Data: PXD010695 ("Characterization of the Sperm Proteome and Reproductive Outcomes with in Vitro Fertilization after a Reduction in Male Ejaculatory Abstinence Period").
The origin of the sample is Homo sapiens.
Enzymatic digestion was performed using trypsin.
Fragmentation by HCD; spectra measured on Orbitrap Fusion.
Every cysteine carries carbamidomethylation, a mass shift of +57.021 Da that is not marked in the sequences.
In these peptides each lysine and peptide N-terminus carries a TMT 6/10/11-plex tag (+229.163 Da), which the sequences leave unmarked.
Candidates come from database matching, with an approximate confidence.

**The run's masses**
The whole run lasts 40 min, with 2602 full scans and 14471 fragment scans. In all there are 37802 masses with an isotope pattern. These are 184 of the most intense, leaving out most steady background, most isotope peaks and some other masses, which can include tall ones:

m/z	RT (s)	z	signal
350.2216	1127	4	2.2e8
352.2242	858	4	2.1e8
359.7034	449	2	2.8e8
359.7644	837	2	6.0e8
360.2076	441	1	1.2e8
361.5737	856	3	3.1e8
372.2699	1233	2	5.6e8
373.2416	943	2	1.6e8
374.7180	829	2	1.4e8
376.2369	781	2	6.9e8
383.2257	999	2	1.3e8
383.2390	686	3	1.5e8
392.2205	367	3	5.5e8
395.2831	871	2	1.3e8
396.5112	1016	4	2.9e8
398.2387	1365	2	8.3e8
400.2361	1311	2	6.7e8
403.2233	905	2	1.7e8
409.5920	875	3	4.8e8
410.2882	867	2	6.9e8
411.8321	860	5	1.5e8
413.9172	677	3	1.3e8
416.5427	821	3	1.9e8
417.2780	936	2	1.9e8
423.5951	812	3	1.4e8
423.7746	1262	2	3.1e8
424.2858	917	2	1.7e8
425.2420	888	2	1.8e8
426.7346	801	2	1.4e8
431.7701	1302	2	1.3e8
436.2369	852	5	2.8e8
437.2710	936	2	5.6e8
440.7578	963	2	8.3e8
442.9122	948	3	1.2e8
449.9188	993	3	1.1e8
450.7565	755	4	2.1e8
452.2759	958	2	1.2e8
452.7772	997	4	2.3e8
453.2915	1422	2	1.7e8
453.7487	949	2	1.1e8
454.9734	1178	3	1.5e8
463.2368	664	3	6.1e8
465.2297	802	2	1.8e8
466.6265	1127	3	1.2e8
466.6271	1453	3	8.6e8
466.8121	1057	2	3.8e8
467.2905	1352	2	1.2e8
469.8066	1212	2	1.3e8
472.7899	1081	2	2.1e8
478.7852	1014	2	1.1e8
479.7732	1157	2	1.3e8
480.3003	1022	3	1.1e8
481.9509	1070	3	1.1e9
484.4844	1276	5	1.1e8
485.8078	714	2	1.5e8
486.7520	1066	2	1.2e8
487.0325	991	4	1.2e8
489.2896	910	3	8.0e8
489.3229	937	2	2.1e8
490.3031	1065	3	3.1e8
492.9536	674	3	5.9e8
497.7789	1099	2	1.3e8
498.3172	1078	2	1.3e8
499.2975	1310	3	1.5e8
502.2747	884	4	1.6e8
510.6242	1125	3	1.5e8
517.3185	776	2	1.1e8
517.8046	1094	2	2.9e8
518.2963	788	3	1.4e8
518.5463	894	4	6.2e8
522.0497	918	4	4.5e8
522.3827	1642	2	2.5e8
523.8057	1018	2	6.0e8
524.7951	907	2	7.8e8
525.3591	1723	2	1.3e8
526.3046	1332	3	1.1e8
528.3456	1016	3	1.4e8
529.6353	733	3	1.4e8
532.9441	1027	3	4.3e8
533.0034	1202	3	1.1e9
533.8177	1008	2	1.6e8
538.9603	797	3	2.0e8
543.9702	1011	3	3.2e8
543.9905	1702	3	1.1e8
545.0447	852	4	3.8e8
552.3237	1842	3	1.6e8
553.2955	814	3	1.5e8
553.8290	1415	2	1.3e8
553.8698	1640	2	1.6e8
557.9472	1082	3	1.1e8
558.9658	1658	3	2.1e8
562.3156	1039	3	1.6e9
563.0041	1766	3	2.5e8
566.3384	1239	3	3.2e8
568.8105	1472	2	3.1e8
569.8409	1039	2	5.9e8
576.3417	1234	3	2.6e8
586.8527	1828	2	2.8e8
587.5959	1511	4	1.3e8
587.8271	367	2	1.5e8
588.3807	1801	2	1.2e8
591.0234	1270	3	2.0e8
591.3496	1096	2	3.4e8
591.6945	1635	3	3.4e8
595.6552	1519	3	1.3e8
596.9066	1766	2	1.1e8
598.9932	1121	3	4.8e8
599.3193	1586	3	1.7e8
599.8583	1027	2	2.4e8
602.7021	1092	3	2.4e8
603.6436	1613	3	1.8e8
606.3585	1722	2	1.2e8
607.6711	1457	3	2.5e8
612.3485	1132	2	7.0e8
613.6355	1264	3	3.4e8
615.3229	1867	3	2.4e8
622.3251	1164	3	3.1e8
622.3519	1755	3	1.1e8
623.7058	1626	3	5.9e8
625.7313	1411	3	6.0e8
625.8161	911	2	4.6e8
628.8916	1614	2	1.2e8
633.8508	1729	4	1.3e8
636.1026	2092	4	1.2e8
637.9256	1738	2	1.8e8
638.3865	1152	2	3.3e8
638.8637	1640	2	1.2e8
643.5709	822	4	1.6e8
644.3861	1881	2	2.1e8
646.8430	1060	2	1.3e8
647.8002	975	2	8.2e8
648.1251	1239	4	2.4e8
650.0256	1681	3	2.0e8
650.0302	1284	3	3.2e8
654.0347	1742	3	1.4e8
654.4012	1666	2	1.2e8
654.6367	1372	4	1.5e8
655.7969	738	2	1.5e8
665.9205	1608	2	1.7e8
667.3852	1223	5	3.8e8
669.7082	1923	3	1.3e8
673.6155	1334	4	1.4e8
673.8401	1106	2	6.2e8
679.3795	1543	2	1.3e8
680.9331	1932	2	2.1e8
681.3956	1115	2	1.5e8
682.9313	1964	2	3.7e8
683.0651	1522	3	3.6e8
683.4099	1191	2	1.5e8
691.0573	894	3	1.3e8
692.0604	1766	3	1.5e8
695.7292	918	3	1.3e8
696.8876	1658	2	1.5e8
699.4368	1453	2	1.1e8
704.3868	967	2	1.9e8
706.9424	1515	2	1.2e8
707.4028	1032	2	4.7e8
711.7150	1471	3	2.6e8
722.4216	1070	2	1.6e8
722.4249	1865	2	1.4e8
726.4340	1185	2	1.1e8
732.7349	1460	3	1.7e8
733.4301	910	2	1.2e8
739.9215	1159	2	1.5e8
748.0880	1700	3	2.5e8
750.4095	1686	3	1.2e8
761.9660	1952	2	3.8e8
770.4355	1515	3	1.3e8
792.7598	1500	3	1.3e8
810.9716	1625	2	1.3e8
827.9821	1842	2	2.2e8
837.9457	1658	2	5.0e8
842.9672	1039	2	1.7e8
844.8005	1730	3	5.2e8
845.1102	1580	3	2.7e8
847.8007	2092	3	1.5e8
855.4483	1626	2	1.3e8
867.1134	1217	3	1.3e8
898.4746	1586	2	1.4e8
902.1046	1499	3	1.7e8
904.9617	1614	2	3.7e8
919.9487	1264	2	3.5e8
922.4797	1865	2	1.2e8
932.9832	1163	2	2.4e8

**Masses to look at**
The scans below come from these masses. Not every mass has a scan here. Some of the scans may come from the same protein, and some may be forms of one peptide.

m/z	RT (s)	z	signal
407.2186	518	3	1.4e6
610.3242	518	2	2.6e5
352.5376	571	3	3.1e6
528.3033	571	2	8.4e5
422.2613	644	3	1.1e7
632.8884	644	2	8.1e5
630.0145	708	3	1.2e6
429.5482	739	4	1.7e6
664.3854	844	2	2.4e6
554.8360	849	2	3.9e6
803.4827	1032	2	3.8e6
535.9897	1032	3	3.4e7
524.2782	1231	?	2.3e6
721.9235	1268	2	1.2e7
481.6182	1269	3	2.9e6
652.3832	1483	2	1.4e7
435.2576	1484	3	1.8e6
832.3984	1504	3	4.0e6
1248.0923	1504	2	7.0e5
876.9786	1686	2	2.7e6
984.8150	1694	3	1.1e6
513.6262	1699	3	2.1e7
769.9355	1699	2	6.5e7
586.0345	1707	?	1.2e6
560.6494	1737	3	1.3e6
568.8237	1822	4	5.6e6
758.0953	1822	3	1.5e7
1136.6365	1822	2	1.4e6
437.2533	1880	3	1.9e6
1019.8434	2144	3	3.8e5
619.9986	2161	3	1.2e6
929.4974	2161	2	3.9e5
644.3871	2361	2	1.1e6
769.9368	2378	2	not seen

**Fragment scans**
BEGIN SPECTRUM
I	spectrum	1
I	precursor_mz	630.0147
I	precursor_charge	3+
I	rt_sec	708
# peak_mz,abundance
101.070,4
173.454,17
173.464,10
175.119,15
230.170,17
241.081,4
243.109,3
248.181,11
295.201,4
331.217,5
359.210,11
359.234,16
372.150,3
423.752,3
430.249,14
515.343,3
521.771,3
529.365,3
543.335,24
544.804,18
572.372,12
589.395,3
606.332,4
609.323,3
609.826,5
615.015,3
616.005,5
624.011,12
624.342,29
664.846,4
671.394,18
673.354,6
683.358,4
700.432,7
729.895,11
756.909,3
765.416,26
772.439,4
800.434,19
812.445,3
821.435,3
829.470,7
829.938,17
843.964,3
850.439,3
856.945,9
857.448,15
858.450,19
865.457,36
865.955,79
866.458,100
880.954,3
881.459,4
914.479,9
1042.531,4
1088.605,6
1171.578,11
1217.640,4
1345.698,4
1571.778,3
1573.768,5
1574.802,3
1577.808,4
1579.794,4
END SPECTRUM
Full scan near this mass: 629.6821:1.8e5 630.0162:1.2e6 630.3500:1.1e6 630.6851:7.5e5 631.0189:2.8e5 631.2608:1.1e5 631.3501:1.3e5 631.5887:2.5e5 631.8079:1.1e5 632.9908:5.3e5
Annotated peaks:
175.119	y1 +R
589.395	y3 +GK
295.201	y3^2
359.234	y4^2 +Q
423.752	y5^2 +E
1088.605	y7 +NQ
544.804	y7^2
1217.640	y8 +E
609.323	y8^2
1345.698	y9 +Q
673.354	y9^2
729.895	y10^2 +I
765.416	y11^2 +A
359.210	b1 +E
430.249	b2 +A
543.335	b3 +I
671.394	b4 +Q
800.434	b5 +E
914.479	b6 +N
1042.531	b7 +Q
1171.578	b8 +E
857.448	b11^2 +QGK
572.372	y3-17
700.432	y4-17
829.470	y5-17
664.846	y9-17^2
756.909	y11-17^2
331.217	a1
515.343	a3
772.439	a5
624.011	p-18^3
624.342	p-17^3
243.109	internal NQ
372.150	internal QEN
101.070	immonium Q
230.170	cleaved tag
Best candidate: EAIQENQEQGKR
Reliability: firm
Protein: Dynein regulatory complex subunit 3 (DRC3, Q9H069)

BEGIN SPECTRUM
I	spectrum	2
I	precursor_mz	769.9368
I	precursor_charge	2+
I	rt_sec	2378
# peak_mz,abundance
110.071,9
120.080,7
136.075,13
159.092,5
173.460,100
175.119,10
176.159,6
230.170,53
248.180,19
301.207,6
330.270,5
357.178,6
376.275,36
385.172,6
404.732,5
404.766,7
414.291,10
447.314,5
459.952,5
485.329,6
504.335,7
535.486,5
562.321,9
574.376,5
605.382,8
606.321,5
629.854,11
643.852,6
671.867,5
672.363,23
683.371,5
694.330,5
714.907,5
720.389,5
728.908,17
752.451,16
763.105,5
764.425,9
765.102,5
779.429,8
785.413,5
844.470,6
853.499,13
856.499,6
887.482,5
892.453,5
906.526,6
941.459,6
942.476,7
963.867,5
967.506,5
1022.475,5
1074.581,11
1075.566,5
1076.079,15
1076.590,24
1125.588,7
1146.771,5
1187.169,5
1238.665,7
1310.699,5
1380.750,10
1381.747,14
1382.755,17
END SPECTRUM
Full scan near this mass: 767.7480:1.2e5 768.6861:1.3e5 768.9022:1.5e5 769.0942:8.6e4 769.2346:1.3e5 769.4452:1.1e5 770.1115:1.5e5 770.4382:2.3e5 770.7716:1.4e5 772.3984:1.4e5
Annotated peaks:
376.275	y1 +K
683.371	y3 +FC
941.459	y5 +EE
1125.588	y7 +AI
1238.665	y8 +L
301.207	b1 +A
414.291	b2 +L
485.329	b3 +A
856.499	b6 +IEE
120.080	immonium F
230.170	cleaved tag
Best candidate: ALAIEEFCK
Reliability: good
Protein: Palmitoyl-protein thioesterase ABHD10, mitochondrial (ABHD10, Q9NUJ1)

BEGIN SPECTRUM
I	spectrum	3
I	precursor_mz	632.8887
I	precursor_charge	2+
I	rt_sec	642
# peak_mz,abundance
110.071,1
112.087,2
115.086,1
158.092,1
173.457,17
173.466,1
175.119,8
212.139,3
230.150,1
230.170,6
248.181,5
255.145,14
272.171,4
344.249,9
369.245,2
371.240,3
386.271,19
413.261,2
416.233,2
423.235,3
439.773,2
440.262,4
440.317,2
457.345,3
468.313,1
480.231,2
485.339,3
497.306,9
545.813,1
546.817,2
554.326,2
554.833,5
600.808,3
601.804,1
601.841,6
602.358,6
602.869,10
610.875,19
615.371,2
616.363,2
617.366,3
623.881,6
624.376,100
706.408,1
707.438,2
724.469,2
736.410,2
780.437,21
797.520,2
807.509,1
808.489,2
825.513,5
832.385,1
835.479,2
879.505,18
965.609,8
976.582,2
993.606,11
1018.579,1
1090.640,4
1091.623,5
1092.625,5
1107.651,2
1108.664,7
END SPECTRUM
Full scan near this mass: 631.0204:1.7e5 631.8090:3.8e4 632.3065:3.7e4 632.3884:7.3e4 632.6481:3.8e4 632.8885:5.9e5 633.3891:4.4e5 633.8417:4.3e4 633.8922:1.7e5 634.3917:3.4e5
Annotated peaks:
175.119	y1 +R
272.171	y2 +P
440.262	y4 +PA
780.437	y8
879.505	y9 +V
386.271	b1 +R
485.339	b2 +V
724.469	b5 +PAA
825.513	b6 +T
413.261	b6^2
993.606	b8 +PA
497.306	b8^2
158.092	y1-17
255.145	y2-17
423.235	y4-17
468.313	b2-17
707.438	b5-17
807.509	b6-18
808.489	b6-17
976.582	b8-17
457.345	a2
797.520	a6
965.609	a8
623.881	p-18^2
624.376	p-17^2
112.087	immonium R-17
230.170	cleaved tag
Best candidate: RVPAATPAPR
Reliability: firm
Protein: CMT1A duplicated region transcript 15 protein (CDRT15, Q96T59)

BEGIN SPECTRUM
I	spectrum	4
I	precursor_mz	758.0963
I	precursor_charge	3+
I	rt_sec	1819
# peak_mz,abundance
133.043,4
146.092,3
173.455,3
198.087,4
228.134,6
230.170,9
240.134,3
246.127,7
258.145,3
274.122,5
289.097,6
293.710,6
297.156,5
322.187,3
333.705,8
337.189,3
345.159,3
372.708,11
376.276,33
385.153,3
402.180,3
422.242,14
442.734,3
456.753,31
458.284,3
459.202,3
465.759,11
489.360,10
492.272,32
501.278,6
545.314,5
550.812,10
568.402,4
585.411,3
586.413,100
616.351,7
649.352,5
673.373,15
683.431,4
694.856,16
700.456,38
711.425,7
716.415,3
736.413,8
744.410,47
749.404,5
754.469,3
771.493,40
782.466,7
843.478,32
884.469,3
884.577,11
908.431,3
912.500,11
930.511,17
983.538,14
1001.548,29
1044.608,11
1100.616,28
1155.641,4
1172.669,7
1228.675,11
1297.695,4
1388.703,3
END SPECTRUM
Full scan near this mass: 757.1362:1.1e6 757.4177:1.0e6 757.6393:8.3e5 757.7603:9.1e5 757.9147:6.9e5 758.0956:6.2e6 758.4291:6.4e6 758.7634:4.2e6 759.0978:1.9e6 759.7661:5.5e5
Annotated peaks:
376.276	y1 +K
489.360	y2 +I
586.413	y3 +P
293.710	y3^2
700.456	y4 +N
771.493	y5 +A
884.577	y6 +I
1044.608	y7 +C
1172.669	y8 +Q
458.284	b2 +DL
545.314	b3 +S
616.351	b4 +A
673.373	b5 +G
744.410	b6 +A
843.478	b7 +V
930.511	b8 +S
1001.548	b9 +A
1100.616	b10 +V
1228.675	b11 +Q
1388.703	b12 +C
568.402	y3-18
683.431	y4-17
754.469	y5-17
1155.641	y8-17
912.500	b8-18
983.538	b9-18
716.415	a6
228.134	internal VQ
240.134	internal AVS-18
246.127	internal CI-28
258.145	internal AVS
274.122	internal CI
289.097	internal QC
345.159	internal CIA
402.180	internal QCI
459.202	internal AVQC
133.043	immonium C(cam)
230.170	cleaved tag
Best candidate: DLSAGAVSAVQCIANPIK
Reliability: firm
Protein: Isoaspartyl peptidase/L-asparaginase (ASRGL1, Q7L266)

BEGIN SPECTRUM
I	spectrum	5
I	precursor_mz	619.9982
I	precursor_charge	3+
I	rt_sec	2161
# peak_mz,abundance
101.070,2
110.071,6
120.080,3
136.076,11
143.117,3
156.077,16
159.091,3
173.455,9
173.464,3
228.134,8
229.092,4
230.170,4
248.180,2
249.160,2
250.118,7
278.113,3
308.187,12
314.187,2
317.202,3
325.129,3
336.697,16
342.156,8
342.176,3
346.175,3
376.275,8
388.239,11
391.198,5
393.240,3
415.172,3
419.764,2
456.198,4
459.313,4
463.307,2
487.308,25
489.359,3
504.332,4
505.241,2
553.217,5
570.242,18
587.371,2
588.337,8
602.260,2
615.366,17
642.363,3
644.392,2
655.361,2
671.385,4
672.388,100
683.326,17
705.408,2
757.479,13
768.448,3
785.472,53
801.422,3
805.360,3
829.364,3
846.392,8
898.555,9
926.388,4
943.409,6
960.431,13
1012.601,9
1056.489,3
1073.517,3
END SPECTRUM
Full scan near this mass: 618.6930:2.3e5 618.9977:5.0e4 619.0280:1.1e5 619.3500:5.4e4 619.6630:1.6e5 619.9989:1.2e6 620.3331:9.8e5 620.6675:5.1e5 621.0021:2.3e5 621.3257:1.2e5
Annotated peaks:
156.077	y1 +H
342.156	y2 +W
456.198	y3 +N
570.242	y4 +N
683.326	y5 +I
846.392	y6 +Y
960.431	y7 +N
1073.517	y8 +L
317.202	b1 +S
388.239	b2 +A
487.308	b3 +V
615.366	b4 +Q
672.388	b5 +G
785.472	b6 +L
898.555	b7 +L
1012.601	b8 +N
553.217	y4-17
829.364	y6-17
943.409	y7-17
1056.489	y8-17
655.361	b5-17
768.448	b6-17
459.313	a3
587.371	a4
644.392	a5
757.479	a6
228.134	internal VQ
229.092	internal NN
250.118	internal NY-28
278.113	internal NY
342.176	internal INN
391.198	internal LNY
415.172	internal NNW
505.241	internal NYIN
101.070	immonium Q
110.071	immonium H
136.076	immonium Y
159.091	immonium W
230.170	cleaved tag
Best candidate: SAVQGLLNYINNWH
Reliability: firm
Protein: Izumo sperm-egg fusion protein 4 (IZUMO4, Q1ZYL8)

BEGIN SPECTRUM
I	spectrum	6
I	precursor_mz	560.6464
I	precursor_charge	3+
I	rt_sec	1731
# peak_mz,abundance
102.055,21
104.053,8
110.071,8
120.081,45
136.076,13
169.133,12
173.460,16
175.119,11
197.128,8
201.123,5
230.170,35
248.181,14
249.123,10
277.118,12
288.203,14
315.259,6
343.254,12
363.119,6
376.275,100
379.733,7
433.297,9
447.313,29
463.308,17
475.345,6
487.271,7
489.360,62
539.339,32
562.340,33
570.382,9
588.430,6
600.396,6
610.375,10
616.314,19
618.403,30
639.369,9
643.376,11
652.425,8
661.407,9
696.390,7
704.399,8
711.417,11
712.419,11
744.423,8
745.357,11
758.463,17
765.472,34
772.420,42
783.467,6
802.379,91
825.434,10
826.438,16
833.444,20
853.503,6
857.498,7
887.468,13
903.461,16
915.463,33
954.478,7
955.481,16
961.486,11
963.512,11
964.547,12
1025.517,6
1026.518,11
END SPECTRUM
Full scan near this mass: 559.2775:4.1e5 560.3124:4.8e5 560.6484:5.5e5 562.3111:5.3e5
Annotated peaks:
376.275	y1 +K
489.360	y2 +I
618.403	y3 +E
765.472	y4 +F
487.271	b3 +ADA
616.314	b4 +E
745.357	b5 +E
802.379	b6 +G
915.463	b7 +I
600.396	y3-18
887.468	a7
102.055	immonium E
120.081	immonium F
230.170	cleaved tag
Best candidate: ADAEEGIFEIK
Reliability: firm
Protein: TBC1 domain family member 2A (TBC1D2, Q9BYX2)
Likely also present: YFVGEEALYK, 3+, precursor 559.65. Ions: y2 539.339, b3 639.369, y3 652.425, b4 696.390, b5 825.434, b6 954.478, b7 1025.517

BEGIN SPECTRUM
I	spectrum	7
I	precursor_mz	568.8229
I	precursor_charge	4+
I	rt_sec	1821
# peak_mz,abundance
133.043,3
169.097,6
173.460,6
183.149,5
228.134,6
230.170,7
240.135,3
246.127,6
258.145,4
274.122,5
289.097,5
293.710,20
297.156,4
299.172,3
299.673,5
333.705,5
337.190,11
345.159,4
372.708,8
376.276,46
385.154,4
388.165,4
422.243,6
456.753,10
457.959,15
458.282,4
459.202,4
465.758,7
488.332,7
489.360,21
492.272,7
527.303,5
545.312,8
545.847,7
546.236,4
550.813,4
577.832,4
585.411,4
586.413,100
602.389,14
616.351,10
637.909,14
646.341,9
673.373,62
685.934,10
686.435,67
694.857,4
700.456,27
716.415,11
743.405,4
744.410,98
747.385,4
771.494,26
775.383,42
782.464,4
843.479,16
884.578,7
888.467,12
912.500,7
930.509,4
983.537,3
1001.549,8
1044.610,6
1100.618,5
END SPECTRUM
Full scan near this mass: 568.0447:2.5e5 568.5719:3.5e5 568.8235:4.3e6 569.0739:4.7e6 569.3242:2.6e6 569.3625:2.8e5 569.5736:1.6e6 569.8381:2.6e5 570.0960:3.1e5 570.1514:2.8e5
The same neutral mass as scan 4, at another charge and at about the same time. The peaks in common include scan 4's y1, y2, y3, y3^2, y4, y5, y6 and y7.
Annotated peaks:
376.276	y1 +K
489.360	y2 +I
586.413	y3 +P
293.710	y3^2
700.456	y4 +N
771.494	y5 +A
884.578	y6 +I
1044.610	y7 +C
458.282	b2 +DL
545.312	b3 +S
616.351	b4 +A
673.373	b5 +G
744.410	b6 +A
843.479	b7 +V
930.509	b8 +S
1001.549	b9 +A
1100.618	b10 +V
527.303	b3-18
912.500	b8-18
983.537	b9-18
716.415	a6
228.134	internal VQ
240.135	internal AVS-18
246.127	internal CI-28
258.145	internal AVS
274.122	internal CI
289.097	internal QC
299.172	internal AVQ
345.159	internal CIA
388.165	internal VQC
459.202	internal AVQC
133.043	immonium C(cam)
230.170	cleaved tag
Best candidate: DLSAGAVSAVQCIANPIK
Reliability: firm
Protein: Isoaspartyl peptidase/L-asparaginase (ASRGL1, Q7L266)

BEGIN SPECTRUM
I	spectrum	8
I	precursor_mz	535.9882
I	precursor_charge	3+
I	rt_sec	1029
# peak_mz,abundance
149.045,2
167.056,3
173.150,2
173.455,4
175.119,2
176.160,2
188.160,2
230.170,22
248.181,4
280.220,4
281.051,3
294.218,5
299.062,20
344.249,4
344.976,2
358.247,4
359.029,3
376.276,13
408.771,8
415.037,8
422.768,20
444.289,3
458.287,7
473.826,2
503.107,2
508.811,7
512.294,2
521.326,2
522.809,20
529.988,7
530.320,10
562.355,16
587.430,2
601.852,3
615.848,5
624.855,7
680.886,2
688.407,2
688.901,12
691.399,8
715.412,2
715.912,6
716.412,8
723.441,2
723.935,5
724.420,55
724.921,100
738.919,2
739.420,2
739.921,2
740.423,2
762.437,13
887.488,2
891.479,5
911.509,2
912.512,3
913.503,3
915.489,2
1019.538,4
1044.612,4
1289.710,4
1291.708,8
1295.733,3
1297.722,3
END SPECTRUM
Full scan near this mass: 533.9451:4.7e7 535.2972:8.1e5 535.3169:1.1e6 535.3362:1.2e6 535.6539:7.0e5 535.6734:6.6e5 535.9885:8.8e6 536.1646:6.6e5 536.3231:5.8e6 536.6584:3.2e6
Annotated peaks:
376.276	y1 +K
562.355	y2 +W
691.399	y3 +E
762.437	y4 +A
891.479	y5 +E
1019.538	y6 +Q
587.430	b1 +K
294.218	b1^2
358.247	b2^2 +Q
422.768	b3^2 +E
458.287	b4^2 +A
1044.612	b5 +E
522.809	b5^2
615.848	b6^2 +W
529.988	p-18^3
530.320	p-17^3
230.170	cleaved tag
Best candidate: KQEAEWK
Reliability: firm
Protein: Clathrin light chain A (CLTA, P09496)

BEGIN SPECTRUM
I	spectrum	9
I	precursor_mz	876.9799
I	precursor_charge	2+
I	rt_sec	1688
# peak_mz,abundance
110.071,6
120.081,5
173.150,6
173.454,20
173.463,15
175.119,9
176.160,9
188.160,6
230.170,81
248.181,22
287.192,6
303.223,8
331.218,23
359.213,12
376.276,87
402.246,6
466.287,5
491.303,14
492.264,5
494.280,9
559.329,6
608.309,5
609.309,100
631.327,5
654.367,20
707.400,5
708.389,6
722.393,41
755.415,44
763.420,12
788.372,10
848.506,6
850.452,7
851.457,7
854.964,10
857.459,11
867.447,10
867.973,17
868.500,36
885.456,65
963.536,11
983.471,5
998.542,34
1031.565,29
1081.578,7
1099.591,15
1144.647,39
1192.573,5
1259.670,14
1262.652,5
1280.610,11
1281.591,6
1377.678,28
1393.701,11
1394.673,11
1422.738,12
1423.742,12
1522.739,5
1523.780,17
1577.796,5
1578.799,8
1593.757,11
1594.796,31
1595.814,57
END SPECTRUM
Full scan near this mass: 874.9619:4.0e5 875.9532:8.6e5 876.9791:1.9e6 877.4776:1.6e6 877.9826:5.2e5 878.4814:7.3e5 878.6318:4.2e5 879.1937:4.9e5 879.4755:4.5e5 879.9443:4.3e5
Annotated peaks:
376.276	y1 +K
491.303	y2 +D
654.367	y3 +Y
755.415	y4 +T
868.500	y5 +I
1031.565	y6 +Y
1144.647	y7 +L
1259.670	y8 +D
1422.738	y9 +Y
331.218	b1 +T
494.280	b2 +Y
609.309	b3 +D
722.393	b4 +L
885.456	b5 +Y
998.542	b6 +I
1099.591	b7 +T
1262.652	b8 +Y
1377.678	b9 +D
867.447	b5-18
1081.578	b7-18
303.223	a1
466.287	a2
857.459	a5
867.973	p-18^2
230.170	cleaved tag
1423.742	y9 isotope
Best candidate: TYDLYITYDK
Reliability: firm
Protein: Ubiquitin-like-conjugating enzyme ATG3 (ATG3, Q9NT62)

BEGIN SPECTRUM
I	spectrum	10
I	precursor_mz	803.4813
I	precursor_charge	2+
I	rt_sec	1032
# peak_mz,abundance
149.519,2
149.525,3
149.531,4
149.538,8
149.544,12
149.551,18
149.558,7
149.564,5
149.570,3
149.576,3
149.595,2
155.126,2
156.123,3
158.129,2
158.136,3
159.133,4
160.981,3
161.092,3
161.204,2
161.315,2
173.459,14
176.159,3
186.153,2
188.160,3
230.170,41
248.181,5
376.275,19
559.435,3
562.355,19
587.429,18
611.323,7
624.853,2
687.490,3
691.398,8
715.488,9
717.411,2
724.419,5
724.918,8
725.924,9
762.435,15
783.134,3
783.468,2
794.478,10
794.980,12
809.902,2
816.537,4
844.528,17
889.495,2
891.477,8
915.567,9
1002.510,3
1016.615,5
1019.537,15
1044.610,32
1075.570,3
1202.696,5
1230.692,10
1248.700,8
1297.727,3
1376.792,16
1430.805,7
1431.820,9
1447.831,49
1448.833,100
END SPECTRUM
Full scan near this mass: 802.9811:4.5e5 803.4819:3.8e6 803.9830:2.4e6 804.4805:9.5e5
The same neutral mass as scan 8, at another charge and at about the same time. The peaks in common include scan 8's b1, b5, y1, y2, y3, y4, y5 and y6.
Annotated peaks:
376.275	y1 +K
562.355	y2 +W
691.398	y3 +E
762.435	y4 +A
891.477	y5 +E
1019.537	y6 +Q
587.429	b1 +K
715.488	b2 +Q
844.528	b3 +E
915.567	b4 +A
1044.610	b5 +E
1230.692	b6 +W
1002.510	y6-17
559.435	a1
687.490	a2
816.537	a3
1016.615	a5
1202.696	a6
794.478	p-18^2
230.170	cleaved tag
794.980	p-18^2 isotope
Best candidate: KQEAEWK
Reliability: firm
Protein: Clathrin light chain A (CLTA, P09496)

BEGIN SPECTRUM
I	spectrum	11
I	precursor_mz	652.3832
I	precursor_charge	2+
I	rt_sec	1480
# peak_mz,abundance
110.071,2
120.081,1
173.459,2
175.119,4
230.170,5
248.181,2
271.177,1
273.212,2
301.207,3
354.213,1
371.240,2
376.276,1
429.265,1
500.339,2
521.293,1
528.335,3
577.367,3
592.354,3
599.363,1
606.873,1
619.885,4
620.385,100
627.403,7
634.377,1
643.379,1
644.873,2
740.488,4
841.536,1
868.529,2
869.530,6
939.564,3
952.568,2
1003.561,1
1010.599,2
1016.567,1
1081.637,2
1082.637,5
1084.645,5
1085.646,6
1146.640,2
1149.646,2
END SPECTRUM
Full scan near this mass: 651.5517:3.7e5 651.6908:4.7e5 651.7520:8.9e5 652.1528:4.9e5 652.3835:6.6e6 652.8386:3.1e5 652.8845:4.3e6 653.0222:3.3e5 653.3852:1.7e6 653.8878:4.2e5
Annotated peaks:
175.119	y1 +R
1003.561	y9
301.207	b1 +A
429.265	b3 +AG
528.335	b4 +V
627.403	b5 +V
740.488	b6 +L
869.530	b7 +E
1016.567	b8 +M[+15.9949]
271.177	y2-17
371.240	y3-64
868.529	y8-64
939.564	y9-64
952.568	b8-64
273.212	a1
500.339	a4
841.536	a7
620.385	p-64^2
643.379	p-18^2
230.170	cleaved tag
Best candidate: AAGVVLEM[+15.9949]IR
Reliability: firm
Protein: RuvB-like 2 (RUVBL2, Q9Y230)

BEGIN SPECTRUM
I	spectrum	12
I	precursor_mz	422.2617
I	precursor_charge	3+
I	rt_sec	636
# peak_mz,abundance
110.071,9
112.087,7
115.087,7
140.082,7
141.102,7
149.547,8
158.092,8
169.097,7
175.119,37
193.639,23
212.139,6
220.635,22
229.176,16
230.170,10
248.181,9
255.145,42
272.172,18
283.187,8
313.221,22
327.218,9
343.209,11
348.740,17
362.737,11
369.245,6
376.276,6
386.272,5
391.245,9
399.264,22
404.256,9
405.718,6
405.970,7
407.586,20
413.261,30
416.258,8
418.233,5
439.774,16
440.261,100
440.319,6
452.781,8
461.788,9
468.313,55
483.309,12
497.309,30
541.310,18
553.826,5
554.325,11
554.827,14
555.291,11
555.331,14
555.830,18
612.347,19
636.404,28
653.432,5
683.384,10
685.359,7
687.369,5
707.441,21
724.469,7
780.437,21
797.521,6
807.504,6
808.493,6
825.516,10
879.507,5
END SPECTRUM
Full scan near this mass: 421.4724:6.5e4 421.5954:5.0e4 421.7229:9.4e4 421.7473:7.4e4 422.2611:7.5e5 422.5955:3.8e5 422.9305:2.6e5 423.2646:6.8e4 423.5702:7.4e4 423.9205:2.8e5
The same neutral mass as scan 3, at another charge and at about the same time. Shared peaks include that scan's b6, b6^2, b8^2, y1, y2, y4, y8 and y9.
Annotated peaks:
175.119	y1 +R
272.172	y2 +P
343.209	y3 +A
440.261	y4 +P
220.635	y4^2
541.310	y5 +T
612.347	y6 +A
683.384	y7 +A
780.437	y8 +P
879.507	y9 +V
386.272	b1 +R
193.639	b1^2
653.432	b4 +VPA
327.218	b4^2
724.469	b5 +A
362.737	b5^2
825.516	b6 +T
413.261	b6^2
461.788	b7^2 +P
497.309	b8^2 +A
158.092	y1-17
255.145	y2-17
468.313	b2-17
283.187	b3-17^2
636.404	b4-17
707.441	b5-17
807.504	b6-18
808.493	b6-17
404.256	b6-18^2
452.781	b7-18^2
797.521	a6
416.258	p-18^3
141.102	internal PA-28
169.097	internal PA
112.087	immonium R-17
230.170	cleaved tag
Best candidate: RVPAATPAPR
Reliability: firm
Protein: CMT1A duplicated region transcript 15 protein (CDRT15, Q96T59)

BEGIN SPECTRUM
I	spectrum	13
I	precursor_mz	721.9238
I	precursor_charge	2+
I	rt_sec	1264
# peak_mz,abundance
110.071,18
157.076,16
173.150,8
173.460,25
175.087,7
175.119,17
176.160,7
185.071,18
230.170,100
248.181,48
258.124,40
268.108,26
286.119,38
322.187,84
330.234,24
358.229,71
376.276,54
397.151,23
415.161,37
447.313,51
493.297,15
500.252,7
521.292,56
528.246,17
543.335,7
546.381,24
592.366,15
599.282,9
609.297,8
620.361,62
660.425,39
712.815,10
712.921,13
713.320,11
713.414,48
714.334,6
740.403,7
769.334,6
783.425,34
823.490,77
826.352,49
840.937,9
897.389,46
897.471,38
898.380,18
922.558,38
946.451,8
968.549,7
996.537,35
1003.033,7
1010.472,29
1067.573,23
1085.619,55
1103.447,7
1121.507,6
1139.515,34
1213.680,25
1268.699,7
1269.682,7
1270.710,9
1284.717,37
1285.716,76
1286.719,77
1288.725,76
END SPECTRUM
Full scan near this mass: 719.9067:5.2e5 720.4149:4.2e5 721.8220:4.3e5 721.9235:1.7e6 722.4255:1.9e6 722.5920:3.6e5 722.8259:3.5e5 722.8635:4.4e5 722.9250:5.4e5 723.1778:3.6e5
Annotated peaks:
376.276	y1 +K
447.313	y2 +A
546.381	y3 +V
660.425	y4 +N
823.490	y5 +Y
922.558	y6 +V
1085.619	y7 +Y
358.229	b1 +Q
521.292	b2 +Y
620.361	b3 +V
783.425	b4 +Y
897.471	b5 +N
996.537	b6 +V
1067.573	b7 +A
330.234	a1
493.297	a2
592.366	a3
712.921	p-18^2
713.414	p-17^2
230.170	cleaved tag
Best candidate: QYVYNVAK
Reliability: firm
Protein: Isovaleryl-CoA dehydrogenase, mitochondrial (IVD, P26440)

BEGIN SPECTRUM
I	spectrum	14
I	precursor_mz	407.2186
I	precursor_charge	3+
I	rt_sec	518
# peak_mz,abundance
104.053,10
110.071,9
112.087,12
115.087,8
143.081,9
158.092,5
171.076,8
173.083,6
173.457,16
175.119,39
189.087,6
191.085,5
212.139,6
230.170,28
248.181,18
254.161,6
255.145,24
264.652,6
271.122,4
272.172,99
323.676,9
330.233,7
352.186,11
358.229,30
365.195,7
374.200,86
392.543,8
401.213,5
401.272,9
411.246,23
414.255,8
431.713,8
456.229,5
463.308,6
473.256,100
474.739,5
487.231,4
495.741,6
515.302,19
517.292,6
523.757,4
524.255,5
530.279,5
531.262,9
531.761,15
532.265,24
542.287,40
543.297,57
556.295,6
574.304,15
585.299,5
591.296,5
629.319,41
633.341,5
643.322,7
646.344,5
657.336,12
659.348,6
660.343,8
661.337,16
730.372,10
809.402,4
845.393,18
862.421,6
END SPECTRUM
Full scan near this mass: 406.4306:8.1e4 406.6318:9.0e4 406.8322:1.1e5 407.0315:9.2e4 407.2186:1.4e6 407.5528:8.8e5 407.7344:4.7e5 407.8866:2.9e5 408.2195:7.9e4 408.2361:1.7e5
Annotated peaks:
175.119	y1 +R
272.172	y2 +P
646.344	y5 +SMR
323.676	y5^2
374.200	y6^2 +T
862.421	y7 +D
431.713	y7^2
358.229	b1 +Q
473.256	b2 +D
574.304	b3 +T
661.337	b4 +S
474.739	b6^2 +MR
158.092	y1-17
254.161	y2-18
255.145	y2-17
411.246	y3-17
542.287	y4-17
629.319	y5-17
730.372	y6-17
365.195	y6-18^2
845.393	y7-17
456.229	b2-17
556.295	b3-18
643.322	b4-18
330.233	a1
633.341	a4
401.213	p-18^3
171.076	internal TS-18
189.087	internal TS
104.053	immonium M
112.087	immonium R-17
230.170	cleaved tag
Best candidate: QDTSMRPR
Reliability: firm
Protein: Izumo sperm-egg fusion protein 4 (IZUMO4, Q1ZYL8)

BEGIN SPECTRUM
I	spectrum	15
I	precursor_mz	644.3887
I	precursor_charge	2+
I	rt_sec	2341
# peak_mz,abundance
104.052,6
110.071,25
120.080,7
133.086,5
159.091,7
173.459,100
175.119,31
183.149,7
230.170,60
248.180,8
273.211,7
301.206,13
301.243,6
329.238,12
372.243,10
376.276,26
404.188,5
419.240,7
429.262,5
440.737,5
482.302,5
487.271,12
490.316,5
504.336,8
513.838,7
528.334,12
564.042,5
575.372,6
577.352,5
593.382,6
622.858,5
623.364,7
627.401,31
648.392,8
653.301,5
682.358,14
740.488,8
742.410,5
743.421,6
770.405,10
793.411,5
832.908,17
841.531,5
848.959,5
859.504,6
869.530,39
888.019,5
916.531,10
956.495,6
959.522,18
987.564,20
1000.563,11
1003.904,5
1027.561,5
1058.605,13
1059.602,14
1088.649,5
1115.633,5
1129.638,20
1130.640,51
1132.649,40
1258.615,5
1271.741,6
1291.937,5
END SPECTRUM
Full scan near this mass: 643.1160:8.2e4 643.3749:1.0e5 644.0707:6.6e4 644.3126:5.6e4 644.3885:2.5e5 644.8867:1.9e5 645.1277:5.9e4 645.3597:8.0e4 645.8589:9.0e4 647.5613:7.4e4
Compared with scan 11, the neutral mass is about 15.99 Da lighter. Recurring here: scan 11's b1, b3, b4, b5, b6, b7 and y1. Moved by the same mass: scan 11's b8 to 1000.563, y9 to 987.564.
Annotated peaks:
175.119	y1 +R
419.240	y3 +MI
859.504	y7
916.531	y8 +G
987.564	y9 +A
301.206	b1 +A
372.243	b2 +A
429.262	b3 +G
528.334	b4 +V
627.401	b5 +V
740.488	b6 +L
869.530	b7 +E
1000.563	b8 +M
273.211	a1
841.531	a7
104.052	immonium M
230.170	cleaved tag
Best candidate: AAGVVLEMIR
Reliability: firm
Protein: RuvB-like 2 (RUVBL2, Q9Y230)

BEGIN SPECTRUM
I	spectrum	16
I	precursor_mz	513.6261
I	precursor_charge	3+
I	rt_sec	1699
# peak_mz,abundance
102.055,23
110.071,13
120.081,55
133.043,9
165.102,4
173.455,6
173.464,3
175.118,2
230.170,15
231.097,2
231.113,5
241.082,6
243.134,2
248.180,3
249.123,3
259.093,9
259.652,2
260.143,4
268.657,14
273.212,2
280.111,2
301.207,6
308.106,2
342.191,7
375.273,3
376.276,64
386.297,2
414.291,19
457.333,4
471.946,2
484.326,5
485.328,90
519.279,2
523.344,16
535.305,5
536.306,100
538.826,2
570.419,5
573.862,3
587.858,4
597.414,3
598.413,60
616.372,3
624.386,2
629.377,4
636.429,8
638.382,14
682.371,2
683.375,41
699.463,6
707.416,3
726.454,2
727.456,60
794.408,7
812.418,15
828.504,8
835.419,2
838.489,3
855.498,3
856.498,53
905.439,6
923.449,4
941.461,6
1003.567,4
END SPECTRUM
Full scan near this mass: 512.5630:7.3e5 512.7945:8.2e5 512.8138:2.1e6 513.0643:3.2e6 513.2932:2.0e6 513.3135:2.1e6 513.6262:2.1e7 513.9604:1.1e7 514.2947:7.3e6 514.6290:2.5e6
Same neutral mass as scan 2, in a different charge state, but 11 min earlier. Recurring here: scan 2's b1, b2, b3, b6, y1, y3 and y5.
Annotated peaks:
376.276	y1 +K
536.306	y2 +C
268.657	y2^2
683.375	y3 +F
342.191	y3^2
812.418	y4 +E
941.461	y5 +E
301.207	b1 +A
414.291	b2 +L
485.328	b3 +A
598.413	b4 +I
727.456	b5 +E
856.498	b6 +E
1003.567	b7 +F
519.279	y2-17
260.143	y2-17^2
794.408	y4-18
923.449	y5-18
838.489	b6-18
273.212	a1
386.297	a2
457.333	a3
570.419	a4
699.463	a5
828.504	a6
231.097	internal EE-28
241.082	internal EE-18
243.134	internal IE
259.093	internal EE
280.111	internal FC-28
308.106	internal FC
102.055	immonium E
120.081	immonium F
133.043	immonium C(cam)
230.170	cleaved tag
Best candidate: ALAIEEFCK
Reliability: firm
Protein: Palmitoyl-protein thioesterase ABHD10, mitochondrial (ABHD10, Q9NUJ1)

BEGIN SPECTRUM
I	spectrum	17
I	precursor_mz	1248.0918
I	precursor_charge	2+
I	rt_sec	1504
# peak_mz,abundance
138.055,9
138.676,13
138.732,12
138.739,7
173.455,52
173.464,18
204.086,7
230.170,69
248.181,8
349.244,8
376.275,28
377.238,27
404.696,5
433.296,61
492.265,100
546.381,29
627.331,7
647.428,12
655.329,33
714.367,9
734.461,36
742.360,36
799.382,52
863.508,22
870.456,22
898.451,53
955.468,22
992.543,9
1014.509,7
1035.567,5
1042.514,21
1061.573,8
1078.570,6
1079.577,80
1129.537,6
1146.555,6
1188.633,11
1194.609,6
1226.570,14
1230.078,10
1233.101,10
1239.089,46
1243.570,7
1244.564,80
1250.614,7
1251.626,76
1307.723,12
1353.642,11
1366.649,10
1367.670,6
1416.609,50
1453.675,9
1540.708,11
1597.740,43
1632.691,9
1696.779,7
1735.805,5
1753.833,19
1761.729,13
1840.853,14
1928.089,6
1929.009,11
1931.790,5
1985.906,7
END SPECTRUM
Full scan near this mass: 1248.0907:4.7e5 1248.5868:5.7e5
Annotated peaks:
376.275	y1 +K
433.296	y2 +G
546.381	y3 +L
647.428	y4 +T
734.461	y5 +S
863.508	y6 +E
992.543	y7 +E
1079.577	y8 +S
1194.609	y9 +N[+0.9840]
1251.626	y10 +G
1366.649	y11 +D
1453.675	y12 +S
1540.708	y13 +S
1597.740	y14 +G
1753.833	y16 +GV
1840.853	y17 +S
377.238	b1 +F
492.265	b2 +D
655.329	b3 +Y
742.360	b4 +S
799.382	b5 +G
898.451	b6 +V
955.468	b7 +G
1042.514	b8 +S
1129.537	b9 +S
1244.564	b10 +D
1416.609	b12 +GN[+0.9840]
1632.691	b14 +SE
1761.729	b15 +E
1061.573	y8-18
1735.805	y16-18
1985.906	y18-18
1931.790	b17-18
349.244	a1
627.331	a3
714.367	a4
870.456	a6
1014.509	a8
1239.089	p-18^2
230.170	cleaved tag
Best candidate: FDYSGVGSSDGN[+0.9840]SEESTLGK
Reliability: firm
Protein: Palmitoyl-protein thioesterase ABHD10, mitochondrial (ABHD10, Q9NUJ1)

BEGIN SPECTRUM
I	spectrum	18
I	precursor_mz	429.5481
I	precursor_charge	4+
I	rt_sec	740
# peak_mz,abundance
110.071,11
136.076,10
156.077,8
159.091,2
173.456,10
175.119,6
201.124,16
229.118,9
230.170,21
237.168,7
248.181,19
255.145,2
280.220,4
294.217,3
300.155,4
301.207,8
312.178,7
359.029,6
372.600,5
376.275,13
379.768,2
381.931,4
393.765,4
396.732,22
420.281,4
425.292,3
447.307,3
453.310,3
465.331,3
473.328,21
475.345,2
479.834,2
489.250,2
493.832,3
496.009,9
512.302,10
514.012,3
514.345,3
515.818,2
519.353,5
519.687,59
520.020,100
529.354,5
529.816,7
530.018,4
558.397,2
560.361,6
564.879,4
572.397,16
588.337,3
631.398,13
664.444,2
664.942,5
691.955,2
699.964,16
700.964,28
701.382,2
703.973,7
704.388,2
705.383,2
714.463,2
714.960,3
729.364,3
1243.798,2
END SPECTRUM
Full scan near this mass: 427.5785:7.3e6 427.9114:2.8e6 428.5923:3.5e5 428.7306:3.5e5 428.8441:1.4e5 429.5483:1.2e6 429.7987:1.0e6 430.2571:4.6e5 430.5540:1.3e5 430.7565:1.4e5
Annotated peaks:
376.275	y1 +K
475.345	y2 +V
572.397	y3 +P
465.331	y4^2 +K
564.879	y6^2 +AQ
294.217	b1^2 +K
393.765	b3^2 +AQ
381.931	b4^3 +K
447.307	b6^3 +PV
425.292	p-17^4
230.170	cleaved tag
Best candidate: KAQKPVK
Reliability: good
Protein: Vacuolar protein sorting-associated protein 4B (VPS4B, O75351)

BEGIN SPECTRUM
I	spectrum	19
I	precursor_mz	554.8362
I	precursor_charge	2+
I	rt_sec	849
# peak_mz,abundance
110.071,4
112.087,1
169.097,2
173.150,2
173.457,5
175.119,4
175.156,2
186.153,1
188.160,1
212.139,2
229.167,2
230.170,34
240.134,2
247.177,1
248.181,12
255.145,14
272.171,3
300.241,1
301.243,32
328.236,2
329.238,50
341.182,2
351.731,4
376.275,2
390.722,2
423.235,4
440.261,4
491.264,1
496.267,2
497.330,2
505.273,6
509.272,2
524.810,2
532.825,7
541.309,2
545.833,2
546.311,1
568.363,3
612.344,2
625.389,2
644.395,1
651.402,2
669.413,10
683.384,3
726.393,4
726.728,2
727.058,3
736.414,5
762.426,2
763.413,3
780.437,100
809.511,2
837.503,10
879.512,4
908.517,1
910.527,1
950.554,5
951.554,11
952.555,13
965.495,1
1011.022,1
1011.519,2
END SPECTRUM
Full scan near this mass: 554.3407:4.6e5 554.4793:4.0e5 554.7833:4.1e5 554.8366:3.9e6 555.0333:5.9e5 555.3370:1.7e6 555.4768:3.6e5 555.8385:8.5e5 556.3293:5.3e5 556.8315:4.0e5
Against scan 3, the neutral mass is about 156.11 Da lighter. Recurring here: scan 3's y1, y2, y4 and y8. Shifted by that mass: that scan's b2 to 329.238 (b1 here), b5 to 568.363 (b4 here), b6 to 669.413 (b5 here), b8 to 837.503 (b7 here).
Annotated peaks:
175.119	y1 +R
272.171	y2 +P
440.261	y4 +PA
541.309	y5 +T
612.344	y6 +A
683.384	y7 +A
780.437	y8 +P
390.722	y8^2
329.238	b1 +V
497.330	b3 +PA
568.363	b4 +A
669.413	b5 +T
837.503	b7 +PA
255.145	y2-17
423.235	y4-17
762.426	y8-18
763.413	y8-17
651.402	b5-18
301.243	a1
809.511	a7
545.833	p-18^2
169.097	internal PA
240.134	internal PAA
341.182	internal PAAT
509.272	internal PAATPA
112.087	immonium R-17
230.170	cleaved tag
Best candidate: VPAATPAPR
Reliability: firm
Protein: CMT1A duplicated region transcript 15 protein (CDRT15, Q96T59)

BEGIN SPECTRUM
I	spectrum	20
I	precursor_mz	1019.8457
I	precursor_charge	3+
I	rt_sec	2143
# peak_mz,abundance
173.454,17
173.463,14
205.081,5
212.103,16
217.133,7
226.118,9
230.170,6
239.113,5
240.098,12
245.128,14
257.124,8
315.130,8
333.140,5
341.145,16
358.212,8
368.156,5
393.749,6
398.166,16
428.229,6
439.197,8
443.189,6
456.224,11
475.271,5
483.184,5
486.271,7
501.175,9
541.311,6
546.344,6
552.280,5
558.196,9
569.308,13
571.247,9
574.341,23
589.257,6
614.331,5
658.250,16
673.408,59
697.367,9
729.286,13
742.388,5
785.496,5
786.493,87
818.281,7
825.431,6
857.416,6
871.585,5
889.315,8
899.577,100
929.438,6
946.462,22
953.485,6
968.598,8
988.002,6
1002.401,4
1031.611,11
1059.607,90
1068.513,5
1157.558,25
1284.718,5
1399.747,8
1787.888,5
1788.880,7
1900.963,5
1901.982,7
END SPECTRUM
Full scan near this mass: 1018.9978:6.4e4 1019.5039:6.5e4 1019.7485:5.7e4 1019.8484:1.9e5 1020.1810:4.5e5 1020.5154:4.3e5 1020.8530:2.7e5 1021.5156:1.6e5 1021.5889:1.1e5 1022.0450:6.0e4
Annotated peaks:
205.081	y2 +DA
333.140	y3 +Q
589.257	y5 +QQ
946.462	y8 +PFI
1157.558	y10 +PN
475.271	b3 +GTS
574.341	b4 +V
673.408	b5 +V
786.493	b6 +L
899.577	b7 +I
1059.607	b8 +C
1284.718	b10 +PQ
1399.747	b11 +D
1787.888	b15
1900.963	b16 +I
315.130	y3-18
443.189	y4-18
571.247	y5-18
929.438	y8-17
546.344	a4
871.585	a7
1031.611	a8
212.103	internal PN
217.133	internal PF-28
226.118	internal PQ
245.128	internal PF
257.124	internal QQ
341.145	internal PQD
358.212	internal PFI
398.166	internal PQDG
456.224	internal PNPF
486.271	internal VLIC
501.175	internal CPQD
569.308	internal PNPFI
614.331	internal PFIQQ
658.250	internal PQDGME
697.367	internal PNPFIQ
742.388	internal PFIQQQ
230.170	cleaved tag
1788.880	b15 isotope
Best candidate: GTSVVLICPQDGMEAIPNPFIQQQDA
Reliability: firm
Protein: U6 snRNA-associated Sm-like protein LSm7 (LSM7, Q9UK45)

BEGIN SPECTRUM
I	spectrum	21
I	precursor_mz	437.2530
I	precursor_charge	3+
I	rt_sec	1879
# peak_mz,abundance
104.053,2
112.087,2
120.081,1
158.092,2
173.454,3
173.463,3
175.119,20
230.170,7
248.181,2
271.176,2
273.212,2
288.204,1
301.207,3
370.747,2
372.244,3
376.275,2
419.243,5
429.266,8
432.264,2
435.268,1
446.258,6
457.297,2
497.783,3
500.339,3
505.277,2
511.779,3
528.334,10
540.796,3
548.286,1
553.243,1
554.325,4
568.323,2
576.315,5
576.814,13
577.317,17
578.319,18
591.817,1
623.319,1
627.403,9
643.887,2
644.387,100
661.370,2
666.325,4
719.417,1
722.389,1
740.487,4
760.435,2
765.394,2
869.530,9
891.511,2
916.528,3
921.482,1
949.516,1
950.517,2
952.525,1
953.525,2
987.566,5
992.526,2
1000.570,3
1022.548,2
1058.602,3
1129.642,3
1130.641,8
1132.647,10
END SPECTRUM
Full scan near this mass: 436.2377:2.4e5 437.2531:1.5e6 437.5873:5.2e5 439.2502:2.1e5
Compared with scan 15, this peptide measures about 21.97 Da heavier. Recurring here: that scan's b1, b2, b3, b4, b5, b6, y1 and y3. Shifted by that mass: that scan's b7 to 891.511, b8 to 1022.548.
Annotated peaks:
175.119	y1 +R
288.204	y2 +I
419.243	y3 +M
505.277	y9^2
301.207	b1 +A
372.244	b2 +A
429.266	b3 +G
528.334	b4 +V
627.403	b5 +V
740.487	b6 +L
891.511	b7 +E[+21.9819]
1022.548	b8 +M
158.092	y1-17
271.176	y2-17
553.243	y4-17
666.325	y5-17
765.394	y6-17
921.482	y8-17
992.526	y9-17
273.212	a1
500.339	a4
104.053	immonium M
112.087	immonium R-17
230.170	cleaved tag
Best candidate: AAGVVLEMIR with a sodium ion in place of a proton (+21.982 Da) (unlocalised)
Reliability: good
Protein: RuvB-like 2 (RUVBL2, Q9Y230)

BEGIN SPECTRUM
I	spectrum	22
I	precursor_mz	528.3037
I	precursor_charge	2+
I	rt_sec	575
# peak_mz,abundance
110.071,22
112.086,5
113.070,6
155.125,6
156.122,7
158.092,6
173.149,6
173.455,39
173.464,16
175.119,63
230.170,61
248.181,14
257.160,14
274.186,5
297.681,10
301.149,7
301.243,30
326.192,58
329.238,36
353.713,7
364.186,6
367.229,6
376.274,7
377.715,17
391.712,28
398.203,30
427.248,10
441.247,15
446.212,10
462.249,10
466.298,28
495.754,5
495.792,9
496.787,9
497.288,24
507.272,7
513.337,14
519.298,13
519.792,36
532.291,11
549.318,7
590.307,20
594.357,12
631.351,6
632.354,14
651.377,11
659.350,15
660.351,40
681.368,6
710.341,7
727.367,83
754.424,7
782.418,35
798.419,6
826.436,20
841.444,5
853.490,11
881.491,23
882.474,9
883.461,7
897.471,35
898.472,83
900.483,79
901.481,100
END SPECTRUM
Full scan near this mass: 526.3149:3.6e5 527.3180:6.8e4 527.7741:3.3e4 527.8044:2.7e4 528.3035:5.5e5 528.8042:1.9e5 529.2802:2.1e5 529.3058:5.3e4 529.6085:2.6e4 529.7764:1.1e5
Annotated peaks:
175.119	y1 +R
274.186	y2 +V
462.249	y4 +GM
590.307	y5 +Q
727.367	y6 +H
364.186	y6^2
329.238	b1 +V
466.298	b2 +H
594.357	b3 +Q
651.377	b4 +G
326.192	b4^2
782.418	b5 +M
391.712	b5^2
881.491	b6 +V
441.247	b6^2
158.092	y1-17
257.160	y2-17
710.341	y6-17
301.243	a1
754.424	a5
853.490	a6
519.298	p-18^2
519.792	p-17^2
110.071	immonium H
112.086	immonium R-17
230.170	cleaved tag
Best candidate: VHQGMVR
Reliability: firm
Protein: Isoaspartyl peptidase/L-asparaginase (ASRGL1, Q7L266)

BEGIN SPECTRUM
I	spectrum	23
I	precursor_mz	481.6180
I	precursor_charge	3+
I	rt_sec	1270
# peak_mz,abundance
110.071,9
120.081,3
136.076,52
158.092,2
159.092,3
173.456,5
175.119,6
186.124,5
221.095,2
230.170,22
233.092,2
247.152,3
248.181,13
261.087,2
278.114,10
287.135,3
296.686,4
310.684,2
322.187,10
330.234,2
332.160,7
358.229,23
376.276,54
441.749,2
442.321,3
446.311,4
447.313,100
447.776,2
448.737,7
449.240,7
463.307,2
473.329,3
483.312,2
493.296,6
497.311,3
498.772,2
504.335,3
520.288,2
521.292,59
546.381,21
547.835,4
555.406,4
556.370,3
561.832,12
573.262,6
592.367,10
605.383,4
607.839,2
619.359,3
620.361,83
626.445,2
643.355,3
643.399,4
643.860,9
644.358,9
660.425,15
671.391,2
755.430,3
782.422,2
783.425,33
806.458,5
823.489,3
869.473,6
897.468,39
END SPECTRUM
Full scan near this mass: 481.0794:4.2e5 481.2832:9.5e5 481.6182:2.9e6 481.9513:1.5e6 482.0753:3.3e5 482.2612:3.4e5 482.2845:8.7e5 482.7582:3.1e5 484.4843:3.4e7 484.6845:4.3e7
The same neutral mass as scan 13, at another charge and at about the same time. Shared peaks include that scan's b3, b4, b5, y1, y2, y3, y4 and y5.
Annotated peaks:
376.276	y1 +K
447.313	y2 +A
546.381	y3 +V
660.425	y4 +N
823.489	y5 +Y
358.229	b1 +Q
521.292	b2 +Y
620.361	b3 +V
783.425	b4 +Y
897.468	b5 +N
643.399	y4-17
806.458	y5-17
330.234	a1
493.296	a2
592.367	a3
755.430	a4
869.473	a5
278.114	internal YN
136.076	immonium Y
230.170	cleaved tag
Best candidate: QYVYNVAK
Reliability: firm
Protein: Isovaleryl-CoA dehydrogenase, mitochondrial (IVD, P26440)

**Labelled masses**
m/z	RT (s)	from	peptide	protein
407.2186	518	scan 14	QDTSMRPR	IZUMO4
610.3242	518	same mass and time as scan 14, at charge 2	QDTSMRPR	IZUMO4
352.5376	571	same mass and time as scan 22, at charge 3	VHQGMVR	ASRGL1
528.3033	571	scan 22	VHQGMVR	ASRGL1
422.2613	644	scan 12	RVPAATPAPR	CDRT15
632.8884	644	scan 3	RVPAATPAPR	CDRT15
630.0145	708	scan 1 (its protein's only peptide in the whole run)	EAIQENQEQGKR	DRC3 (rests on one peptide)
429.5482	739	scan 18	KAQKPVK	VPS4B
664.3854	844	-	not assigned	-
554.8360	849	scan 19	VPAATPAPR	CDRT15
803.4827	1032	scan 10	KQEAEWK	CLTA
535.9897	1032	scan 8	KQEAEWK	CLTA
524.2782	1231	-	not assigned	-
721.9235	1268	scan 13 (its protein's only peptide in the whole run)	QYVYNVAK	IVD (rests on one peptide)
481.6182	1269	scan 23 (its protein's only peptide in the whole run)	QYVYNVAK	IVD (rests on one peptide)
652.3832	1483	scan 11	AAGVVLEM[+15.9949]IR	RUVBL2
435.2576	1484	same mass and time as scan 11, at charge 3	AAGVVLEM[+15.9949]IR	RUVBL2
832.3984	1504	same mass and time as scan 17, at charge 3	FDYSGVGSSDGN[+0.9840]SEESTLGK	ABHD10
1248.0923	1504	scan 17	FDYSGVGSSDGN[+0.9840]SEESTLGK	ABHD10
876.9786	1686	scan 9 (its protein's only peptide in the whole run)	TYDLYITYDK	ATG3 (rests on one peptide)
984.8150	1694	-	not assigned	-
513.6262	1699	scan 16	ALAIEEFCK	ABHD10
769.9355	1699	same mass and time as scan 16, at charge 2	ALAIEEFCK	ABHD10
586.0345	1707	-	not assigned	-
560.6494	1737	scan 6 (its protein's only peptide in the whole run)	ADAEEGIFEIK	TBC1D2 (rests on one peptide)
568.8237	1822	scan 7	DLSAGAVSAVQCIANPIK	ASRGL1
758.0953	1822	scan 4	DLSAGAVSAVQCIANPIK	ASRGL1
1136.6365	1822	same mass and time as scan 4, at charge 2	DLSAGAVSAVQCIANPIK	ASRGL1
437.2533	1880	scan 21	AAGVVLEMIR with a sodium ion in place of a proton (+21.982 Da); the site is not settled	RUVBL2
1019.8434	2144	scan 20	GTSVVLICPQDGMEAIPNPFIQQQDA	LSM7
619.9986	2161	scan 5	SAVQGLLNYINNWH	IZUMO4
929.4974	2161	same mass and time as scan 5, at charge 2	SAVQGLLNYINNWH	IZUMO4
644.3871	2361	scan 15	AAGVVLEMIR	RUVBL2
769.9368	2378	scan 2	ALAIEEFCK	ABHD10

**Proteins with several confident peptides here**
- Scans 2, 16 and 17: 2 peptides of Palmitoyl-protein thioesterase ABHD10, mitochondrial (ABHD10, Q9NUJ1). These scans cover residues 93-101 and 110-129 of its 306 residues.
- Scans 3, 12 and 19: 2 peptides of CMT1A duplicated region transcript 15 protein (CDRT15, Q96T59). These scans cover residues 150-159 of its 188 residues.
- Scans 4, 7 and 22: 2 peptides of Isoaspartyl peptidase/L-asparaginase (ASRGL1, Q7L266). These scans cover residues 23-29 and 86-103 of its 308 residues.
- Scans 5 and 14: 2 peptides of Izumo sperm-egg fusion protein 4 (IZUMO4, Q1ZYL8). These scans cover residues 165-178 and 180-187 of its 232 residues.